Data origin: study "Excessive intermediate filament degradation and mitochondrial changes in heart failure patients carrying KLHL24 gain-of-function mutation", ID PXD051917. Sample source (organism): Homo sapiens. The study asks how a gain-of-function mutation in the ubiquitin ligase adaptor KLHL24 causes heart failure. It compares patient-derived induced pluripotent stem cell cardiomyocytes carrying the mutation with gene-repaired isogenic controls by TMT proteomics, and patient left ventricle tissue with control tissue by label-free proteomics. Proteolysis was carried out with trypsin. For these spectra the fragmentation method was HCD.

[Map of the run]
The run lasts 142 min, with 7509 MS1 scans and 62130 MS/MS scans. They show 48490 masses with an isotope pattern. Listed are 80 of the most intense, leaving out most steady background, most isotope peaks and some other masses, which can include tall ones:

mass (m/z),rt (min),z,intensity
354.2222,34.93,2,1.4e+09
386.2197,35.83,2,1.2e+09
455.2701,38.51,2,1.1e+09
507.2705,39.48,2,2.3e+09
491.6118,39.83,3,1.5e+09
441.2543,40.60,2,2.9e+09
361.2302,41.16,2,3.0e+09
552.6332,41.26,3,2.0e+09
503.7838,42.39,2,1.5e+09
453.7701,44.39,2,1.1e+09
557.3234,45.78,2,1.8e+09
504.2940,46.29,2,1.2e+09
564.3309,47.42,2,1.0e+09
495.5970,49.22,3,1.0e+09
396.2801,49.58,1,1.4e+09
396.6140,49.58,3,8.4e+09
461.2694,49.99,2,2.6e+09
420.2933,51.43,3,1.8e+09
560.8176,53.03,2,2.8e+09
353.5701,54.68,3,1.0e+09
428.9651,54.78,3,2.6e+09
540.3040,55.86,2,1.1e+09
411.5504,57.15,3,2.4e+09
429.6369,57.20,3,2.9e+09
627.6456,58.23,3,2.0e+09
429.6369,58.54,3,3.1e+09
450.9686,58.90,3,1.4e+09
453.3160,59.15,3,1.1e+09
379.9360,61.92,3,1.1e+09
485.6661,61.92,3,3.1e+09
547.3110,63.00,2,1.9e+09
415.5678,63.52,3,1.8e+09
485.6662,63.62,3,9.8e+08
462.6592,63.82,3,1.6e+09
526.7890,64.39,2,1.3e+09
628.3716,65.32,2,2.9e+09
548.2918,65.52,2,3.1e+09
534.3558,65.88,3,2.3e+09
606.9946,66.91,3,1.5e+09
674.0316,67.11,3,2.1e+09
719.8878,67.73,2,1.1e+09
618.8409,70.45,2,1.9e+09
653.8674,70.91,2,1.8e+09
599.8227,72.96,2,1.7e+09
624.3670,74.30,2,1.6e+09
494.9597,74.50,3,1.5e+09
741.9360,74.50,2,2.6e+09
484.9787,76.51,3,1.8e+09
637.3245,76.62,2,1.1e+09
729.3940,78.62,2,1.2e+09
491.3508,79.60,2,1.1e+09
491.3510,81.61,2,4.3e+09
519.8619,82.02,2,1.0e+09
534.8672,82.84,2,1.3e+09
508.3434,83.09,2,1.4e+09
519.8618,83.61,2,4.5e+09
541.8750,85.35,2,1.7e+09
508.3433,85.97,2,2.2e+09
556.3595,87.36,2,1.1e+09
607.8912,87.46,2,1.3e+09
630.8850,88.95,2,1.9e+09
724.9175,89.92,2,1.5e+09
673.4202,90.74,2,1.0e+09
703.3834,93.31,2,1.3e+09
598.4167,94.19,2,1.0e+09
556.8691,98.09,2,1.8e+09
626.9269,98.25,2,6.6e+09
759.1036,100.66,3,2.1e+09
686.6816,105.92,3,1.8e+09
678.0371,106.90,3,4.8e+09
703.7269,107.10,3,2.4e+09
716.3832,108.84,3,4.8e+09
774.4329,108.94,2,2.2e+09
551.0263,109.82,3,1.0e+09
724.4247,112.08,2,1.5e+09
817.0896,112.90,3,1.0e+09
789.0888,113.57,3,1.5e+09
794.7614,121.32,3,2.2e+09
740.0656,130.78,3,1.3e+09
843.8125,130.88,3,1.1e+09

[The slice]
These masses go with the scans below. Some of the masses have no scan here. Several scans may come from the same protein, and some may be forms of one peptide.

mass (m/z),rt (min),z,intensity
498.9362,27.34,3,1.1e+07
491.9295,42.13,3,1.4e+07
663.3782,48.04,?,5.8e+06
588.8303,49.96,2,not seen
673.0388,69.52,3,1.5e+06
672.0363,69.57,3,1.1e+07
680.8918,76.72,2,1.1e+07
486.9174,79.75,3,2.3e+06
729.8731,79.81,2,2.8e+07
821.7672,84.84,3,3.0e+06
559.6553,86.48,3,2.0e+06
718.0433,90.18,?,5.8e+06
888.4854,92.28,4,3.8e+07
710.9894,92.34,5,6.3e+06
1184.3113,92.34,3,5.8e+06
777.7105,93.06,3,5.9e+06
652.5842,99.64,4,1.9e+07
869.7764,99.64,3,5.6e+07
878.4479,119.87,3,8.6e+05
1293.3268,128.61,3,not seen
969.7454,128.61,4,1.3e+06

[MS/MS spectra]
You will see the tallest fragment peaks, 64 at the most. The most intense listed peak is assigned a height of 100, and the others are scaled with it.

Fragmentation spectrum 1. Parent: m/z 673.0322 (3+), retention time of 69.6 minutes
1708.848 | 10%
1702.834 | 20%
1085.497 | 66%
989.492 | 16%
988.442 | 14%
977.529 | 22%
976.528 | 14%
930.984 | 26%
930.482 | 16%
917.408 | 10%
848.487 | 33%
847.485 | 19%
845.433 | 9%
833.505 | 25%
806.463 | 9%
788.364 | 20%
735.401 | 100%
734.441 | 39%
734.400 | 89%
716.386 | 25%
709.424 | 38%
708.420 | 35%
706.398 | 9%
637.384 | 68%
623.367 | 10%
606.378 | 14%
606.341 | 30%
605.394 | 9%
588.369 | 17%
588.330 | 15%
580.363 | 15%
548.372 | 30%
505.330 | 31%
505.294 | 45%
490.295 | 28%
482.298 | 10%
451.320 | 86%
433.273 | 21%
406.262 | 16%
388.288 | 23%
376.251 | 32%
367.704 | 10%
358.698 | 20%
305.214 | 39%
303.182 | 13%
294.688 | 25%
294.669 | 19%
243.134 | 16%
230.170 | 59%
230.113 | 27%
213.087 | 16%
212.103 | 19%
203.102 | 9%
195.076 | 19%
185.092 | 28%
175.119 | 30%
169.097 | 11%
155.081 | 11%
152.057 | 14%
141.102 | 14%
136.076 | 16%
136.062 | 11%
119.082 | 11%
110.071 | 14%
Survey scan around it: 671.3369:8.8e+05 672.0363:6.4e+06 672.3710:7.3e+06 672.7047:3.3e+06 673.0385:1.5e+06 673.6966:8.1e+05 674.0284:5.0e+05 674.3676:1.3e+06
Possible identities: {"[TMTpro]-AETQLETTQ[Deamidated]AGEK[TMTpro] with an M+2 precursor": "good"}
Identified fragments: intact tag at 305.214 | b1 at 376.251 | y1 at 451.320 | b2 at 505.294 | y2 at 580.363 | b3-18 at 588.330 | b3 at 606.341 | y3 at 637.384 | y4 at 708.420 | y4 iso1 at 709.424 | b4-18 at 716.386 | b4 at 734.400 | b4 iso1 at 735.401 | b5 at 847.485 | b5 iso1 at 848.487 | b6 at 976.528 | b6 iso1 at 977.529

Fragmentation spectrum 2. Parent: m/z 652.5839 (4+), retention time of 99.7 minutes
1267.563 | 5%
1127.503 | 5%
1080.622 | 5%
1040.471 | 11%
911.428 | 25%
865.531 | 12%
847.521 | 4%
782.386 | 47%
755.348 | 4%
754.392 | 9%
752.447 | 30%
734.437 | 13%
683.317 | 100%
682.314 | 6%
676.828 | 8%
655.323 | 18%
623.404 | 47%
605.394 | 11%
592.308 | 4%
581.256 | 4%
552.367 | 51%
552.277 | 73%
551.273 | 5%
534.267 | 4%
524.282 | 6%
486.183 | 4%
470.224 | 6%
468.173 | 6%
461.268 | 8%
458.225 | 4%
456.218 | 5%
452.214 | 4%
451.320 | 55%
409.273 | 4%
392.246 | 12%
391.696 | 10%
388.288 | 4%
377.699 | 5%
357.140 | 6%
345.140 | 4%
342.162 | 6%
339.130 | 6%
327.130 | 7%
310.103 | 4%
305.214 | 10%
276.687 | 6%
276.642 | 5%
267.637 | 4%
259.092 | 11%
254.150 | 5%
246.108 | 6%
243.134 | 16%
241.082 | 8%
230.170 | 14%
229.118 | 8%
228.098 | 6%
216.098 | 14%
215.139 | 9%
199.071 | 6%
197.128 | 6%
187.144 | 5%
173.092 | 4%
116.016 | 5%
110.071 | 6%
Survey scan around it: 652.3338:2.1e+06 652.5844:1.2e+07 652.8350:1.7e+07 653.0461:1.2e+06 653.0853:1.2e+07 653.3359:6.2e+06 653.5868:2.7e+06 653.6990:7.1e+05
Possible identities: {"[TMTpro]-SC[Carbamidomethyl]MVEESGTLESQLEATK[TMTpro]": "firm"}
Identified fragments: int(AT) at 173.092 | int(TL-28) at 187.144 | int(TL-18) at 197.128 | int(TL) at 215.139 | int(SQ) at 216.098 | int(SGT-18) at 228.098 | int(VE) at 229.118 | int(EE-18) at 241.082 | int(LE) at 243.134 | int(SGT) at 246.108 | int(EE) at 259.092 | y2^2+ at 276.687 | intact tag at 305.214 | int(ESQ-18) at 327.130 | int(ESQ) at 345.140 | b1 at 392.246 | y1 at 451.320 | int(LESQ) at 458.225 | a2 at 524.282 | b2-18 at 534.267 | b2 at 552.277 | y2 at 552.367 | y3-18 at 605.394 | y3 at 623.404 | a3 at 655.323 | b3 at 683.317 | y4-18 at 734.437 | y4 at 752.447 | a4 at 754.392 | b4 at 782.386 | y5-18 at 847.521 | y5 at 865.531 | b5 at 911.428 | b6 at 1040.471 | y7 at 1080.622 | b7 at 1127.503 | b9-18 at 1267.563

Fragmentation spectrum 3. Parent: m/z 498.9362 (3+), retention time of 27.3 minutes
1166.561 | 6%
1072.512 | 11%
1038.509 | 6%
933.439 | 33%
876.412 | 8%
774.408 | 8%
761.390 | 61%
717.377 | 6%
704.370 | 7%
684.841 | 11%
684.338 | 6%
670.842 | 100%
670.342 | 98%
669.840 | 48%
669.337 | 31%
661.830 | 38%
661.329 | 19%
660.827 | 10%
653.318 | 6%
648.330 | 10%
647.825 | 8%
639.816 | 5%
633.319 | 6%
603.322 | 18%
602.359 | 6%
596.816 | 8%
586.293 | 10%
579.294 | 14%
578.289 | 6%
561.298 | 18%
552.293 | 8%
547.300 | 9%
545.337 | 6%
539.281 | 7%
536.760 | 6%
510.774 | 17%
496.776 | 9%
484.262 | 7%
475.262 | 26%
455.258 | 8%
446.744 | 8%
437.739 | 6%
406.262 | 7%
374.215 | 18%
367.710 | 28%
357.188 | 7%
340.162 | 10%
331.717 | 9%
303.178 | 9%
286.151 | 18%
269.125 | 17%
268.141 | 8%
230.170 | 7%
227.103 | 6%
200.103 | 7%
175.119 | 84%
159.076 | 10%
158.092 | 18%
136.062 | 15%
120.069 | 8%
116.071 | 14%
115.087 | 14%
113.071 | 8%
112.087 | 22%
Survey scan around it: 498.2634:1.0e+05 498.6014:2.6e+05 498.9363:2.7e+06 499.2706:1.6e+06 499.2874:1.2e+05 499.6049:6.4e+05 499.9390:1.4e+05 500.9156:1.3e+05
Possible identities: {"[TMTpro]-TRGDGTQTAQR": "firm"}
Identified fragments: imm(R-17) at 112.087 | y1-17 at 158.092 | int(GT) at 159.076 | y1 at 175.119 | int(AQ) at 200.103 | y2-17 at 286.151 | y2 at 303.178 | y3-17 at 357.188 | b4^2+ at 367.710 | y3 at 374.215 | b1 at 406.262 | b6-18^2+ at 437.739 | b6^2+ at 446.744 | y4 at 475.262 | b7^2+ at 510.774 | y10-17^2+ at 536.760 | b2-17 at 545.337 | b8-18^2+ at 552.293 | b8^2+ at 561.298 | y5-17 at 586.293 | b9^2+ at 596.816 | b3-17 at 602.359 | y5 at 603.322 | y6 at 704.370 | y7 at 761.390 | b5-17 at 774.408 | y8 at 876.412 | y9 at 933.439 | y10-17 at 1072.512

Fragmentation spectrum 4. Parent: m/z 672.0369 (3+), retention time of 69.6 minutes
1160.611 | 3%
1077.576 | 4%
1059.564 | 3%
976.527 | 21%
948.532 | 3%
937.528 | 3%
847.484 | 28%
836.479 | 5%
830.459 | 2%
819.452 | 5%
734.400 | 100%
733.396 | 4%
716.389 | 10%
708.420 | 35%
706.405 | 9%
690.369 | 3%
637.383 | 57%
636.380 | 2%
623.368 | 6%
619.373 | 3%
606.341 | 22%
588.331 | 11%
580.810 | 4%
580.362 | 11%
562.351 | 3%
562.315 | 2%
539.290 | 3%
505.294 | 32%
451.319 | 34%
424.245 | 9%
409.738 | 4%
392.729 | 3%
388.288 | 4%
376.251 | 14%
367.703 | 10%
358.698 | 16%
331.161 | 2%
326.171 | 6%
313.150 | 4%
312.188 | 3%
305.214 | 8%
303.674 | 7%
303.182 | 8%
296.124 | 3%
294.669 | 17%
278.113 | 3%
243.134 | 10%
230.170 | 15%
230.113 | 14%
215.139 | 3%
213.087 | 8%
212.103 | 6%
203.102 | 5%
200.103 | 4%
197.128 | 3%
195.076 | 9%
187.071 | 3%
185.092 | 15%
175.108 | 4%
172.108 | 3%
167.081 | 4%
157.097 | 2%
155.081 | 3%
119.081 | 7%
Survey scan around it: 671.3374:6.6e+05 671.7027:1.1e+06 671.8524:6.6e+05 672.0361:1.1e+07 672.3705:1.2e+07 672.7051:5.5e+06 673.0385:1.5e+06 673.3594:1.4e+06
Possible identities: {"[TMTpro]-AETQLETTQAGEK[TMTpro]": "firm"}
Identified fragments: int(QA-28) at 172.108 | int(TT-28) at 175.108 | int(TT-18) at 185.092 | int(GE) at 187.071 | int(QA) at 200.103 | int(TT) at 203.102 | int(TQ-18) at 212.103 | int(LE-28) at 215.139 | int(TQ) at 230.113 | int(LE) at 243.134 | intact tag at 305.214 | int(TTQ-18) at 313.150 | int(TTQ) at 331.161 | b1 at 376.251 | y5-18^2+ at 409.738 | y1 at 451.319 | b2 at 505.294 | y2-18 at 562.351 | y2 at 580.362 | b3-18 at 588.331 | b3 at 606.341 | y3-18 at 619.373 | y3 at 637.383 | a4 at 706.405 | y4 at 708.420 | b4-18 at 716.389 | b4 at 734.400 | y5-17 at 819.452 | b5-17 at 830.459 | y5 at 836.479 | b5 at 847.484 | y6 at 937.528 | a6 at 948.532 | b6 at 976.527 | b7-18 at 1059.564 | b7 at 1077.576 | b8-18 at 1160.611

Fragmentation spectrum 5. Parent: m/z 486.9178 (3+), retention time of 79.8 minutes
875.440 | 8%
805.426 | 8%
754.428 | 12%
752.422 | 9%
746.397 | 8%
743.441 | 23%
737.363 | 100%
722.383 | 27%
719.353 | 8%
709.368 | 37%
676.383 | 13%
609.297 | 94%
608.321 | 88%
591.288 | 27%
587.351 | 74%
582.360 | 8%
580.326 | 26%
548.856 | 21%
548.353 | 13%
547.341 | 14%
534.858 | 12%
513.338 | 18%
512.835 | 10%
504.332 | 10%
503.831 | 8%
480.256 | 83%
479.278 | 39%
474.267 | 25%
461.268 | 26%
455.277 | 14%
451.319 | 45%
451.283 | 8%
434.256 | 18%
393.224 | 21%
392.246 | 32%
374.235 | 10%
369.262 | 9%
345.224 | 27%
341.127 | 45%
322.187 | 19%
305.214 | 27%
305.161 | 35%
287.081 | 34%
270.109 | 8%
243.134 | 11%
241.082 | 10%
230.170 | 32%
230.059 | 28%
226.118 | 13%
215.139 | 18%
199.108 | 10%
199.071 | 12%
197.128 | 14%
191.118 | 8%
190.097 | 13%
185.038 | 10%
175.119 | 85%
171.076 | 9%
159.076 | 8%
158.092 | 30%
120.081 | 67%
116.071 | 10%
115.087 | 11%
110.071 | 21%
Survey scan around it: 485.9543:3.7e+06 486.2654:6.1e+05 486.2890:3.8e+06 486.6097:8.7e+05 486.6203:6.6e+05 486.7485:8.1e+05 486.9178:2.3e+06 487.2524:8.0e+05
Possible identities: {"[TMTpro]-SSEEIESAFR": "firm"}
Identified fragments: imm(F) at 120.081 | y1-17 at 158.092 | int(SA) at 159.076 | y1 at 175.119 | int(EI-28) at 215.139 | int(EI) at 243.134 | y2-17 at 305.161 | intact tag at 305.214 | y2 at 322.187 | b1 at 392.246 | y3 at 393.224 | a2 at 451.283 | b2-18 at 461.268 | b2 at 479.278 | y4 at 480.256 | a3 at 580.326 | y5-18 at 591.288 | b3 at 608.321 | y5 at 609.297 | a4 at 709.368 | b4-18 at 719.353 | y6 at 722.383 | b4 at 737.363

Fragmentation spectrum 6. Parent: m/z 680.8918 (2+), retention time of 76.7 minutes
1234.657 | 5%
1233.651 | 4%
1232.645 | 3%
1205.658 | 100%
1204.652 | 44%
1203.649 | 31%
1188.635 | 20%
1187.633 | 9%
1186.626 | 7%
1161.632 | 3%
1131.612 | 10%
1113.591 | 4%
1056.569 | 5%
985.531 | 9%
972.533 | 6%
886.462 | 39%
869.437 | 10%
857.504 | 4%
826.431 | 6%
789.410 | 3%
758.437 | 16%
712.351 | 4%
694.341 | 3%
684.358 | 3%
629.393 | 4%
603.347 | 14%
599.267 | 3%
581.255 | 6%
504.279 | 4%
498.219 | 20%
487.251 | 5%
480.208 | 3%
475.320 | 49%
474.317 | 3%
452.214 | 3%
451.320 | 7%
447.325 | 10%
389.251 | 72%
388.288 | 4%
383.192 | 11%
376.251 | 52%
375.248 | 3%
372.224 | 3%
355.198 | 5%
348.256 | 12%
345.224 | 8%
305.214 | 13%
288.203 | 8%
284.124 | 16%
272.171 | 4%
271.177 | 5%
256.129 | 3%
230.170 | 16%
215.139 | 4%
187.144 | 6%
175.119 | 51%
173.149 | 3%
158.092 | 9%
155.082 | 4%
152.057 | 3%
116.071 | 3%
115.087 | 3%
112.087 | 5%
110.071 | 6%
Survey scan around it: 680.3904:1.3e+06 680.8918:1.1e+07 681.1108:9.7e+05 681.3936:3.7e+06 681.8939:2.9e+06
Possible identities: {"[TMTpro]-AVPGEVDTLR": "firm"}
Identified fragments: imm(R-17) at 112.087 | int(PG) at 155.082 | y1-17 at 158.092 | y1 at 175.119 | int(TL-28) at 187.144 | int(TL) at 215.139 | y2-17 at 271.177 | int(PGE) at 284.124 | y2 at 288.203 | intact tag at 305.214 | a1 at 348.256 | y3-17 at 372.224 | b1 at 376.251 | int(VPGE) at 383.192 | y3 at 389.251 | a2 at 447.325 | b2 at 475.320 | y4-17 at 487.251 | int(PGEVD) at 498.219 | y4 at 504.279 | int(PGEVDT) at 599.267 | y5 at 603.347 | b4 at 629.393 | b5 at 758.437 | y7 at 789.410 | b6 at 857.504 | y8-17 at 869.437 | y8 at 886.462 | b7 at 972.533 | y9 at 985.531

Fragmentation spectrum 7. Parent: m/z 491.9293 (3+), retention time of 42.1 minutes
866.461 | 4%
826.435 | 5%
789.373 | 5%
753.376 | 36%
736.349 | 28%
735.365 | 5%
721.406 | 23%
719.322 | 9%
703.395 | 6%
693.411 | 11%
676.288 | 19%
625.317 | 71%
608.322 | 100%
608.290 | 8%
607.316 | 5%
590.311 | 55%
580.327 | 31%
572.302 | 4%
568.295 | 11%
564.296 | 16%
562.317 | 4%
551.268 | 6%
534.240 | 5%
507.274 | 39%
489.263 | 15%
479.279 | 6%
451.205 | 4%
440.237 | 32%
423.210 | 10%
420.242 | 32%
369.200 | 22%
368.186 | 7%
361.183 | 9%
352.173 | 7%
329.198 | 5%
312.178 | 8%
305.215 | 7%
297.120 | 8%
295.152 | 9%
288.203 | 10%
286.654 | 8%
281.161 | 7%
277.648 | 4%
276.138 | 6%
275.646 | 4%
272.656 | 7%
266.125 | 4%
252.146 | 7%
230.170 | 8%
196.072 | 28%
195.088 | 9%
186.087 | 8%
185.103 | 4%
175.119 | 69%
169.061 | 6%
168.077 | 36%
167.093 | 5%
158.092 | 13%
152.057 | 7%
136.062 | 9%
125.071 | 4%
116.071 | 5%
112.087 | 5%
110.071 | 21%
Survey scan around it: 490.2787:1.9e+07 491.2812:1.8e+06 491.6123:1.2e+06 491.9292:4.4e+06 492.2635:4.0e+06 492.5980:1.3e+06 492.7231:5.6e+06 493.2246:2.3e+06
Possible identities: {"[TMTpro]-DSTLQGQAGHR": "firm"}
Identified fragments: imm(H) at 110.071 | imm(R-17) at 112.087 | y1-17 at 158.092 | int(GH-28) at 167.093 | y1 at 175.119 | y3^2+ at 185.103 | int(QG) at 186.087 | int(GH) at 195.088 | int(AGH) at 266.125 | y5-17^2+ at 276.138 | y2-17 at 295.152 | intact tag at 305.215 | y2 at 312.178 | y3-17 at 352.173 | y3 at 369.200 | b1 at 420.242 | y4-17 at 423.210 | y4 at 440.237 | a2 at 479.279 | b2-18 at 489.263 | b2 at 507.274 | y5-17 at 551.268 | y5 at 568.295 | a3 at 580.327 | b3-18 at 590.311 | y6-17 at 608.290 | b3 at 608.322 | y6 at 625.317 | a4 at 693.411 | b4-18 at 703.395 | b4 at 721.406 | y7-17 at 736.349 | y7 at 753.376 | y8 at 866.461

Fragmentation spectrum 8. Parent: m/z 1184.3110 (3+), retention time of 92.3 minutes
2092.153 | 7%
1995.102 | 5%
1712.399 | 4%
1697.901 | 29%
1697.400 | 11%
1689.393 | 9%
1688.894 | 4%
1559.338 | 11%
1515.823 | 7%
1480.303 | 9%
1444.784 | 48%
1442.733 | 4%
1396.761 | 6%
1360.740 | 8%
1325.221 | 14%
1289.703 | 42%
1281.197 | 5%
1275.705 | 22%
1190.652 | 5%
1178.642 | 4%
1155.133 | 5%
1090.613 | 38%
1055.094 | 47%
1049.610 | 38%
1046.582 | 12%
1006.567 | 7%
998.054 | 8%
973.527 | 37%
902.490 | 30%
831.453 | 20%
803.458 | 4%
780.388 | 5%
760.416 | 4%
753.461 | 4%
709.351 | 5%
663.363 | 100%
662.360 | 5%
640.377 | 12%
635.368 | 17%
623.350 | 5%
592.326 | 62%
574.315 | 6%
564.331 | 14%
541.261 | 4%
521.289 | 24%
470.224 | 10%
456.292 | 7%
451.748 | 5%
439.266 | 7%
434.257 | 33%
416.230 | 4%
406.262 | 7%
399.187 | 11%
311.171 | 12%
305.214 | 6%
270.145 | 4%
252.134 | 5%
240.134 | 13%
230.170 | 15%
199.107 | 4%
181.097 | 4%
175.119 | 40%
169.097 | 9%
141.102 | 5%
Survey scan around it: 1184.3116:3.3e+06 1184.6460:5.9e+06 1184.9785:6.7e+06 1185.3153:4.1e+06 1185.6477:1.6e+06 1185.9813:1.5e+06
Possible identities: {"[TMTpro]-ESAAPAAAPTAEAPPPSVVTRPEPQALPSPAIR": "firm"}
Identified fragments: int(AP-28) at 141.102 | int(AP) at 169.097 | y1 at 175.119 | int(PT-18) at 181.097 | int(PT) at 199.107 | int(AAP) at 240.134 | int(APT-18) at 252.134 | int(APT) at 270.145 | intact tag at 305.214 | int(AAPA) at 311.171 | int(PTAE) at 399.187 | a1 at 406.262 | b1 at 434.257 | y4-17 at 439.266 | y4 at 456.292 | int(PTAEA) at 470.224 | b2 at 521.289 | a3 at 564.331 | b3-18 at 574.315 | b3 at 592.326 | y6-17 at 623.350 | a4 at 635.368 | y6 at 640.377 | b4 at 663.363 | y7 at 753.461 | b5 at 760.416 | a6 at 803.458 | b6 at 831.453 | b7 at 902.490 | b8 at 973.527 | y19-17^2+ at 998.054 | y19^2+ at 1006.567 | y20-17^2+ at 1046.582 | y10 at 1049.610 | y20^2+ at 1055.094 | y21^2+ at 1090.613 | y22^2+ at 1155.133 | y11 at 1178.642 | y23^2+ at 1190.652 | y12 at 1275.705 | y25-17^2+ at 1281.197 | y25^2+ at 1289.703 | y26^2+ at 1325.221 | y27^2+ at 1360.740 | b13 at 1442.733 | y29^2+ at 1444.784 | y30^2+ at 1480.303 | y31^2+ at 1515.823 | y32^2+ at 1559.338 | b32^2+ at 1688.894 | b32^2+ iso1 at 1689.393 | y19-17 at 1995.102 | y20-17 at 2092.153

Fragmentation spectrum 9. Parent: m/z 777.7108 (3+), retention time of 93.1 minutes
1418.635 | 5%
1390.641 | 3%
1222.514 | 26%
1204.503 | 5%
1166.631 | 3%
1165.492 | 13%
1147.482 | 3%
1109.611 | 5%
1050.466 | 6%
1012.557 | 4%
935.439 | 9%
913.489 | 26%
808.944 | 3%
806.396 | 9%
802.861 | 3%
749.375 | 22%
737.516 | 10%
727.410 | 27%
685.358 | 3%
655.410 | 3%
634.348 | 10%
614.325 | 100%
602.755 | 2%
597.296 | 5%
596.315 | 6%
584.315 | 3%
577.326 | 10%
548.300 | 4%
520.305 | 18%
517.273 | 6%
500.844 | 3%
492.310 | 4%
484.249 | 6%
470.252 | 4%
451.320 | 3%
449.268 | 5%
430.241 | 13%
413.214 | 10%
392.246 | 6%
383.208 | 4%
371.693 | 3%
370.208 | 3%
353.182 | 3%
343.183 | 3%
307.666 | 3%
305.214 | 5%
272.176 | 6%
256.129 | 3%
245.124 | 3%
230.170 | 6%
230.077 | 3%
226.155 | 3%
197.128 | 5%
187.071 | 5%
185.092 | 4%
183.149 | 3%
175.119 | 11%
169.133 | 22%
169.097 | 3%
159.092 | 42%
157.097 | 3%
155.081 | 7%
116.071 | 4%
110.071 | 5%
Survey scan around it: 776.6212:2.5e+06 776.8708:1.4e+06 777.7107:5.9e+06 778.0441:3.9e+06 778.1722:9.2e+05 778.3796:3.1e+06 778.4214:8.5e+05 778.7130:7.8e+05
Possible identities: {"[TMTpro]-SGAGGDGEDDGPVWIPSPASR": "firm"}
Identified fragments: int(GP) at 155.081 | int(PS-28) at 157.097 | imm(W) at 159.092 | int(PA) at 169.097 | int(PV-28) at 169.133 | y1 at 175.119 | int(PS) at 185.092 | int(GE) at 187.071 | int(PV) at 197.128 | int(GGD) at 230.077 | y2-17 at 245.124 | int(SPA) at 256.129 | intact tag at 305.214 | y6^2+ at 307.666 | int(PSPA) at 353.182 | int(PVW) at 383.208 | b1 at 392.246 | y4-17 at 413.214 | y4 at 430.241 | b2 at 449.268 | a3 at 492.310 | y5 at 517.273 | b3 at 520.305 | b4 at 577.326 | y6-18 at 596.315 | y6-17 at 597.296 | y6 at 614.325 | b5 at 634.348 | y7 at 727.410 | b6 at 749.375 | b7 at 806.396 | y8 at 913.489 | b8 at 935.439 | y9 at 1012.557 | b9 at 1050.466 | y10 at 1109.611 | b10-18 at 1147.482 | b10 at 1165.492 | y11 at 1166.631 | b11-18 at 1204.503 | b11 at 1222.514 | a13 at 1390.641 | b13 at 1418.635

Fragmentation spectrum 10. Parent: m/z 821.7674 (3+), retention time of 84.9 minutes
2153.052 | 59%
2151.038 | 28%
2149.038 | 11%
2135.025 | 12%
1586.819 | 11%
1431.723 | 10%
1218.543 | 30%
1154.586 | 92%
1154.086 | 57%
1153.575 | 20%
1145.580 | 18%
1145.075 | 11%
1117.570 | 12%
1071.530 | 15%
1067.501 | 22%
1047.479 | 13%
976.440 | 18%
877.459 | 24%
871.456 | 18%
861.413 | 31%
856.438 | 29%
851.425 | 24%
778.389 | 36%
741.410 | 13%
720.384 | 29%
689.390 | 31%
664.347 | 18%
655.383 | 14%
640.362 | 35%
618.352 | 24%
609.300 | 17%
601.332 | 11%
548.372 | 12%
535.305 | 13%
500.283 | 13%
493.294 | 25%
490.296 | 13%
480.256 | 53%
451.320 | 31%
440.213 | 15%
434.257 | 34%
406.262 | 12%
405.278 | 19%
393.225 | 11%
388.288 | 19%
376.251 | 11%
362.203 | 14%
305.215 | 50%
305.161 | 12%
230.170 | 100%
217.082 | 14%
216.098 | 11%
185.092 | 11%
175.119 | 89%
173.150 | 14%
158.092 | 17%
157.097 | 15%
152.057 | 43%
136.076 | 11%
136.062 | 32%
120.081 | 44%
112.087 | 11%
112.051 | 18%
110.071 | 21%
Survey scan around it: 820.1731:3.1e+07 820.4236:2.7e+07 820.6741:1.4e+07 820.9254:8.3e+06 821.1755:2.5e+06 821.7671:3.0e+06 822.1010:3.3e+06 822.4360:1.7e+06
Relative to scan 5, the neutral mass is about 1004.55 Da heavier. Shared peaks include scan 5's y1, y3, y4 and y5.
Possible identities: {"[TMTpro]-ETENVK[TMTpro]SSEEIESAFR": "firm"}
Identified fragments: imm(R-17) at 112.087 | imm(F) at 120.081 | y1-17 at 158.092 | y1 at 175.119 | y2-17 at 305.161 | intact tag at 305.215 | y3 at 393.225 | a1 at 406.262 | b1 at 434.257 | y4 at 480.256 | b2 at 535.305 | y5 at 609.300 | b6^2+ at 655.383 | b3 at 664.347 | b4 at 778.389 | y7 at 851.425 | b10^2+ at 871.456 | b5 at 877.459 | y9 at 1067.501

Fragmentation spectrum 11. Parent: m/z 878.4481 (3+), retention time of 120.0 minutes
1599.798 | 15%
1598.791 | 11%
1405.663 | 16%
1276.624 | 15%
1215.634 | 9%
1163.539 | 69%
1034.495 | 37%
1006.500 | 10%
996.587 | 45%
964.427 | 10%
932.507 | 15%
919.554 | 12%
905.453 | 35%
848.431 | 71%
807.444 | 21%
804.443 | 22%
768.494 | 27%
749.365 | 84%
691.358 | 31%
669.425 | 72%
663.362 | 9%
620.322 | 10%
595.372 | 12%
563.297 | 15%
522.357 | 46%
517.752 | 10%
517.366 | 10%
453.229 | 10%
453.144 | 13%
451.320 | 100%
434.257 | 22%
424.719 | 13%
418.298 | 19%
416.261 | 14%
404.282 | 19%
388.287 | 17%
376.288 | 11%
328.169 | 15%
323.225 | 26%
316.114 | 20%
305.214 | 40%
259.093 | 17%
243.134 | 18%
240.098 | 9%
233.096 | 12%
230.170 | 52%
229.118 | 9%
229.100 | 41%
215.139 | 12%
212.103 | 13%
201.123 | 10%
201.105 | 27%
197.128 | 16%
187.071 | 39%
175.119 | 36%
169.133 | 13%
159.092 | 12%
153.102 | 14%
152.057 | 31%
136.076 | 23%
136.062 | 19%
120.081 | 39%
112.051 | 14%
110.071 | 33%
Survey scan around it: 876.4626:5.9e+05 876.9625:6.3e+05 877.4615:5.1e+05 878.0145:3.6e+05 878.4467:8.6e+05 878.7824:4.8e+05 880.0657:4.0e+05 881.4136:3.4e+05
Possible identities: {"[TMTpro]-EEGEVGEEIEMTPMVFAK[TMTpro]": "firm"}
Identified fragments: imm(F) at 120.081 | int(EG) at 187.071 | int(PM-28) at 201.105 | int(EV-28) at 201.123 | int(EI-28) at 215.139 | int(PM) at 229.100 | int(EV) at 229.118 | int(MT) at 233.096 | int(EI) at 243.134 | int(EE) at 259.093 | intact tag at 305.214 | int(EGE) at 316.114 | int(PMV) at 328.169 | b1 at 434.257 | y1 at 451.320 | y2 at 522.357 | b2 at 563.297 | b3 at 620.322 | y3 at 669.425 | b4 at 749.365 | y4 at 768.494 | b5 at 848.431 | b6 at 905.453 | y6 at 996.587 | a7 at 1006.500 | b7 at 1034.495 | b8 at 1163.539 | b9 at 1276.624 | b10 at 1405.663

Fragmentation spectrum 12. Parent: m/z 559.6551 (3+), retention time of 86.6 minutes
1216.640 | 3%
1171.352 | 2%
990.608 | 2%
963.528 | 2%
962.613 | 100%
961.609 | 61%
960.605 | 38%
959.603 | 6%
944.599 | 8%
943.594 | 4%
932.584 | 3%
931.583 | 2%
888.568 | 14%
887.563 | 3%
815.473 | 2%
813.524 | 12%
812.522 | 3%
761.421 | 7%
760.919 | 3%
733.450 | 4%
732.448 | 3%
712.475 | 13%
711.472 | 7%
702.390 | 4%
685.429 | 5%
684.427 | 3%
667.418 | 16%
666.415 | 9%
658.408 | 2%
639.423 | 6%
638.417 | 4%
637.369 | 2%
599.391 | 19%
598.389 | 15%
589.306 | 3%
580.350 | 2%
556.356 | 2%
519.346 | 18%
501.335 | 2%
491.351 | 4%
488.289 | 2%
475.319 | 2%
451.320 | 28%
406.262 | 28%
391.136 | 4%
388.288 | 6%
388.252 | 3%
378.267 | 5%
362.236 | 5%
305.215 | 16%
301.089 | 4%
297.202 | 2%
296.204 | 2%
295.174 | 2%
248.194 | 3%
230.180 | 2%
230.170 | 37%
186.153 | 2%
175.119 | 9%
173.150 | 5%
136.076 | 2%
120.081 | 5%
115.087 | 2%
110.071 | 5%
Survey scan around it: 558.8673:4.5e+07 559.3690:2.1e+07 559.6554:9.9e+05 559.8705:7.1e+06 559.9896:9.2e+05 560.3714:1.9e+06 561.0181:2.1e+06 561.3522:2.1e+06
Possible identities: {"[TMTpro]-RWSQLLANSAAR": "good"}
Identified fragments: y1 at 175.119 | intact tag at 305.215 | b5^2+ at 488.289 | b7^2+ at 580.350 | y6 at 589.306 | b8^2+ at 637.369 | y7 at 702.390 | y8 at 815.473 | y11 at 1216.640

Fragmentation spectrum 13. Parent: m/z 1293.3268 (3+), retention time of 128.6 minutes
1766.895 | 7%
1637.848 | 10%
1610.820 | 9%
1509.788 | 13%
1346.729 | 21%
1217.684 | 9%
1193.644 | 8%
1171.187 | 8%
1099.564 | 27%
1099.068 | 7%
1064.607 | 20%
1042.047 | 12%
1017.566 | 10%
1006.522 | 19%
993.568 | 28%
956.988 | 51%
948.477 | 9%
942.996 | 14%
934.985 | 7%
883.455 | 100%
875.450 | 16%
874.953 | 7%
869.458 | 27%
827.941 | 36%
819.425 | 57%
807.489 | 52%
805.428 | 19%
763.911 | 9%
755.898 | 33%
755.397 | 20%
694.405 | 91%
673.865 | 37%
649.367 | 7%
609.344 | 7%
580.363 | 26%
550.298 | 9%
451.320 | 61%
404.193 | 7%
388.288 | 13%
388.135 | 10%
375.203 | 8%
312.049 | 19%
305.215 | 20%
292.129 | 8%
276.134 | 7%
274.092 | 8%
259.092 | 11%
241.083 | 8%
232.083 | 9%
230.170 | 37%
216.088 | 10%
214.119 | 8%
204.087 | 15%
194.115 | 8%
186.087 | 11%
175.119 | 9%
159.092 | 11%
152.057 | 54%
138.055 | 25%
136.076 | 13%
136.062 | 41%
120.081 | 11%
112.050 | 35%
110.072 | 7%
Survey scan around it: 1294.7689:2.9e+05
Possible identities: {"[TMTpro]-GQRLEESLEYQQFVANVEEEEAWINEK[TMTpro] with an M+2 precursor": "firm"}
Identified fragments: imm(F) at 120.081 | imm(Y) at 136.076 | imm(W) at 159.092 | int(AN) at 186.087 | int(NV) at 214.119 | int(EE-18) at 241.083 | int(EE) at 259.092 | int(QF) at 276.134 | int(YQ) at 292.129 | intact tag at 305.215 | int(QFV) at 375.203 | int(EEE) at 388.135 | int(QQF) at 404.193 | y1 at 451.320 | y2 at 580.363 | b8^2+ at 609.344 | b9^2+ at 673.865 | y3 at 694.405 | b10^2+ at 755.397 | b10^2+ iso1 at 755.898 | y4 at 807.489 | b11^2+ at 819.425 | b12^2+ at 883.455 | b13-17^2+ at 948.477 | b13^2+ at 956.988 | y5 at 993.568 | b14^2+ at 1006.522 | b6 at 1017.566 | b15^2+ at 1042.047 | y6 at 1064.607 | b16^2+ at 1099.068 | b16^2+ iso1 at 1099.564 | y7 at 1193.644 | b8 at 1217.684 | b9 at 1346.729 | b10 at 1509.788 | b11 at 1637.848

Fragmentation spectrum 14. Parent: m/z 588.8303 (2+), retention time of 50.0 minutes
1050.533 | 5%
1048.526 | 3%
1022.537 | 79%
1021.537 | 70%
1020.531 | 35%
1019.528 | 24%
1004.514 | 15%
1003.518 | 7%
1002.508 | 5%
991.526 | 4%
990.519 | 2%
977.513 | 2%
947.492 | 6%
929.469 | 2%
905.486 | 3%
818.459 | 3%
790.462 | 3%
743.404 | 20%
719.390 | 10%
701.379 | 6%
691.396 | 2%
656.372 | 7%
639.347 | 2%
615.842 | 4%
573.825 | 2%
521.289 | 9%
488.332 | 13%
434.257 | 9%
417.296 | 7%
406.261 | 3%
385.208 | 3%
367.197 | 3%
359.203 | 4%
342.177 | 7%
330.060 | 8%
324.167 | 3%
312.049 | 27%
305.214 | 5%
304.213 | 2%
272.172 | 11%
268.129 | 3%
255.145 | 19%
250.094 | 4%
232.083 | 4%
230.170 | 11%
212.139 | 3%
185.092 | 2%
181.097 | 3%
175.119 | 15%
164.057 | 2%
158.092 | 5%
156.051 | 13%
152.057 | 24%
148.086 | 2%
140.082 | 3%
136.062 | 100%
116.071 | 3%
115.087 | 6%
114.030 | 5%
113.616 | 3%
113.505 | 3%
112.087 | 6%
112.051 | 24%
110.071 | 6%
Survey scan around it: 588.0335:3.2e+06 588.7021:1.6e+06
Possible identities: {"[TMTpro]-ESPTVSPR": "firm"}
Identified fragments: imm(R-17) at 112.087 | y1-17 at 158.092 | y1 at 175.119 | y2-17 at 255.145 | y2 at 272.172 | intact tag at 305.214 | y3-17 at 342.177 | y3 at 359.203 | a1 at 406.261 | b1 at 434.257 | b2 at 521.289 | y6-17 at 639.347 | y6 at 656.372 | a4 at 691.396 | b4-18 at 701.379 | b4 at 719.390 | y7 at 743.404 | a5 at 790.462 | b5 at 818.459 | b6 at 905.486

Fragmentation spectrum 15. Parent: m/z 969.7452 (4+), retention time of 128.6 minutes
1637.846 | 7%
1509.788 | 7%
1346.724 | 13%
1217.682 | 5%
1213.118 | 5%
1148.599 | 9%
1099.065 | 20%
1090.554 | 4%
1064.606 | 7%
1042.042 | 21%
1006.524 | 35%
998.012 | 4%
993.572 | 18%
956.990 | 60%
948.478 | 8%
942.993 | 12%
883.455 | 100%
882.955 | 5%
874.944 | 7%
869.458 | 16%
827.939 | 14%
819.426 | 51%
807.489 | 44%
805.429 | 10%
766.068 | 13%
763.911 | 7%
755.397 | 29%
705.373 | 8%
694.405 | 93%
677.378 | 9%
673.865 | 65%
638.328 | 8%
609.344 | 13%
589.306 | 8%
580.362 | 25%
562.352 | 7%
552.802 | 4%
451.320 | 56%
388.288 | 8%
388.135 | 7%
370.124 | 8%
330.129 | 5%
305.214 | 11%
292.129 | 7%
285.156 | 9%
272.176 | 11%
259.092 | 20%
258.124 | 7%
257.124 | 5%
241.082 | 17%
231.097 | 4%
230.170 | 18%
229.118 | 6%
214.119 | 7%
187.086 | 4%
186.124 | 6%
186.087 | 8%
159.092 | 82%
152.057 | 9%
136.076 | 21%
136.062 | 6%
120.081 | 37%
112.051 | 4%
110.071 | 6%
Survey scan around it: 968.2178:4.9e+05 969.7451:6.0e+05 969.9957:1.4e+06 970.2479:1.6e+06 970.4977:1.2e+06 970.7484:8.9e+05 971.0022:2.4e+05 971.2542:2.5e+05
Possible identities: {"[TMTpro]-GQRLEESLEYQQFVANVEEEEAWINEK[TMTpro]": "firm"}
Identified fragments: imm(F) at 120.081 | imm(Y) at 136.076 | imm(W) at 159.092 | int(AN) at 186.087 | int(NV-28) at 186.124 | int(NV) at 214.119 | int(VE) at 229.118 | int(EE-28) at 231.097 | int(EE-18) at 241.082 | int(QQ) at 257.124 | int(AW) at 258.124 | int(EE) at 259.092 | int(VAN) at 285.156 | int(YQ) at 292.129 | intact tag at 305.214 | int(EEA) at 330.129 | int(EEE-18) at 370.124 | int(EEE) at 388.135 | y1 at 451.320 | b7^2+ at 552.802 | y2-18 at 562.352 | y2 at 580.362 | b8^2+ at 609.344 | b9^2+ at 673.865 | y3-17 at 677.378 | y3 at 694.405 | b10^2+ at 755.397 | y4 at 807.489 | b11^2+ at 819.426 | b12-17^2+ at 874.944 | b12^2+ at 883.455 | b13-17^2+ at 948.478 | b13^2+ at 956.990 | y5 at 993.572 | b14-17^2+ at 998.012 | b14^2+ at 1006.524 | b15^2+ at 1042.042 | y6 at 1064.606 | b16-17^2+ at 1090.554 | b16^2+ at 1099.065 | b17^2+ at 1148.599 | b18^2+ at 1213.118 | b8 at 1217.682 | b9 at 1346.724 | b10 at 1509.788 | b11 at 1637.846

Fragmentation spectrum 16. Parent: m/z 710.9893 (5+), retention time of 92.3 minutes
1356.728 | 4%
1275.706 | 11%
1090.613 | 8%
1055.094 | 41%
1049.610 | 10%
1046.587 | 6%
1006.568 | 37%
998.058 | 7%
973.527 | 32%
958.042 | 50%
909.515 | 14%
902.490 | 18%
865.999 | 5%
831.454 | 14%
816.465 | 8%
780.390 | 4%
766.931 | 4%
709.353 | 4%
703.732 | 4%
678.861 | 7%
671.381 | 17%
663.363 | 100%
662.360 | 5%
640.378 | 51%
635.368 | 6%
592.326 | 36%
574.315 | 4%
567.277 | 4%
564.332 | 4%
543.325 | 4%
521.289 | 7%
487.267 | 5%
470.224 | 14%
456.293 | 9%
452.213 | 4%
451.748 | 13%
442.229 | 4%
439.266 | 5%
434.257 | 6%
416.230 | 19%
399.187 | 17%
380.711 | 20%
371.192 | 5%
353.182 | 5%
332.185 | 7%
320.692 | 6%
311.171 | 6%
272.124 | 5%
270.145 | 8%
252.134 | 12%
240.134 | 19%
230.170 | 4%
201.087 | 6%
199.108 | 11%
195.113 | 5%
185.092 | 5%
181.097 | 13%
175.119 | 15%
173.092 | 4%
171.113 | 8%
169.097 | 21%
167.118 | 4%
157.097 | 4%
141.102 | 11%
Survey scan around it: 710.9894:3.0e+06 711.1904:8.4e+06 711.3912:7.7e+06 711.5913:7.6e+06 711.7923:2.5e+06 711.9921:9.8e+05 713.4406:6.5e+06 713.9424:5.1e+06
The same neutral mass as scan 8, in a different charge state and at about the same time. The peaks in common include that scan's y1, y4, y6, y10, y12, y19^2+, y20^2+ and y21^2+.
Possible identities: {"[TMTpro]-ESAAPAAAPTAEAPPPSVVTRPEPQALPSPAIR": "firm"}
Identified fragments: int(AP-28) at 141.102 | int(PS-28) at 157.097 | int(PP-28) at 167.118 | int(AP) at 169.097 | int(PT-28) at 171.113 | int(TA) at 173.092 | y1 at 175.119 | int(PT-18) at 181.097 | int(PS) at 185.092 | int(PP) at 195.113 | int(PT) at 199.108 | int(AE) at 201.087 | int(AAP) at 240.134 | int(APT-18) at 252.134 | int(APT) at 270.145 | int(AEA) at 272.124 | int(AAPA) at 311.171 | y6^2+ at 320.692 | int(PSPA) at 353.182 | int(PTAE) at 399.187 | b1 at 434.257 | y4-17 at 439.266 | int(PEPQ) at 452.213 | y4 at 456.293 | int(PTAEA) at 470.224 | b2 at 521.289 | y5 at 543.325 | a3 at 564.332 | int(PTAEAP) at 567.277 | b3-18 at 574.315 | b3 at 592.326 | a4 at 635.368 | y6 at 640.378 | b4 at 663.363 | y19^3+ at 671.381 | y20^3+ at 703.732 | y14^2+ at 766.931 | y15^2+ at 816.465 | b6 at 831.454 | y16^2+ at 865.999 | b7 at 902.490 | y17^2+ at 909.515 | y18^2+ at 958.042 | b8 at 973.527 | y19-17^2+ at 998.058 | y19^2+ at 1006.568 | y20-17^2+ at 1046.587 | y10 at 1049.610 | y20^2+ at 1055.094 | y21^2+ at 1090.613 | y12 at 1275.706

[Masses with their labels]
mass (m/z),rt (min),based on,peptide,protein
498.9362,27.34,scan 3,[TMTpro]-TRGDGTQTAQR,ALPK3
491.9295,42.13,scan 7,[TMTpro]-DSTLQGQAGHR,ALPK3
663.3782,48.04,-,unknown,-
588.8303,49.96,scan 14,[TMTpro]-ESPTVSPR,ALPK3
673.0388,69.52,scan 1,[TMTpro]-AETQLETTQ[Deamidated]AGEK[TMTpro] with an M+2 precursor,ALPK3
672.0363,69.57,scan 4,[TMTpro]-AETQLETTQAGEK[TMTpro],ALPK3
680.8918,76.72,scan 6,[TMTpro]-AVPGEVDTLR,ALPK3
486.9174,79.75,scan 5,[TMTpro]-SSEEIESAFR,SPTAN1
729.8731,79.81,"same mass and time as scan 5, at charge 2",[TMTpro]-SSEEIESAFR,SPTAN1
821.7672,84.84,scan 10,[TMTpro]-ETENVK[TMTpro]SSEEIESAFR,SPTAN1
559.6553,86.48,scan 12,[TMTpro]-RWSQLLANSAAR,SPTAN1
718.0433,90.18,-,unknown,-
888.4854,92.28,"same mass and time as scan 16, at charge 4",[TMTpro]-ESAAPAAAPTAEAPPPSVVTRPEPQALPSPAIR,DDX17
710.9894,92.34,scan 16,[TMTpro]-ESAAPAAAPTAEAPPPSVVTRPEPQALPSPAIR,DDX17
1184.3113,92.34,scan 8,[TMTpro]-ESAAPAAAPTAEAPPPSVVTRPEPQALPSPAIR,DDX17
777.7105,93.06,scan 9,[TMTpro]-SGAGGDGEDDGPVWIPSPASR,ALPK3
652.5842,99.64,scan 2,[TMTpro]-SC[Carbamidomethyl]MVEESGTLESQLEATK[TMTpro],SPTAN1
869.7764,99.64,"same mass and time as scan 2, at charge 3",[TMTpro]-SC[Carbamidomethyl]MVEESGTLESQLEATK[TMTpro],SPTAN1
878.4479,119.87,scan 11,[TMTpro]-EEGEVGEEIEMTPMVFAK[TMTpro],ALPK3
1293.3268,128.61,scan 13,[TMTpro]-GQRLEESLEYQQFVANVEEEEAWINEK[TMTpro] with an M+2 precursor,SPTAN1
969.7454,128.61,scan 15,[TMTpro]-GQRLEESLEYQQFVANVEEEEAWINEK[TMTpro],SPTAN1

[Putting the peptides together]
- Scans 1, 3, 4, 6, 7, 9, 11 and 14: 7 peptides of Alpha-protein kinase 3 (ALPK3, Q96L96). These scans cover residues 17-37, 205-214, 537-547, 622-632, 667-679, 1187-1194 and 1373-1390 of its 1705 residues.
- Scans 2, 5, 10, 12, 13 and 15: 5 peptides of Spectrin alpha chain, non-erythrocytic 1 (SPTAN1, Q13813). These scans cover residues 1863-1889, 2064-2075, 2232-2249 and 2399-2414 of its 2472 residues.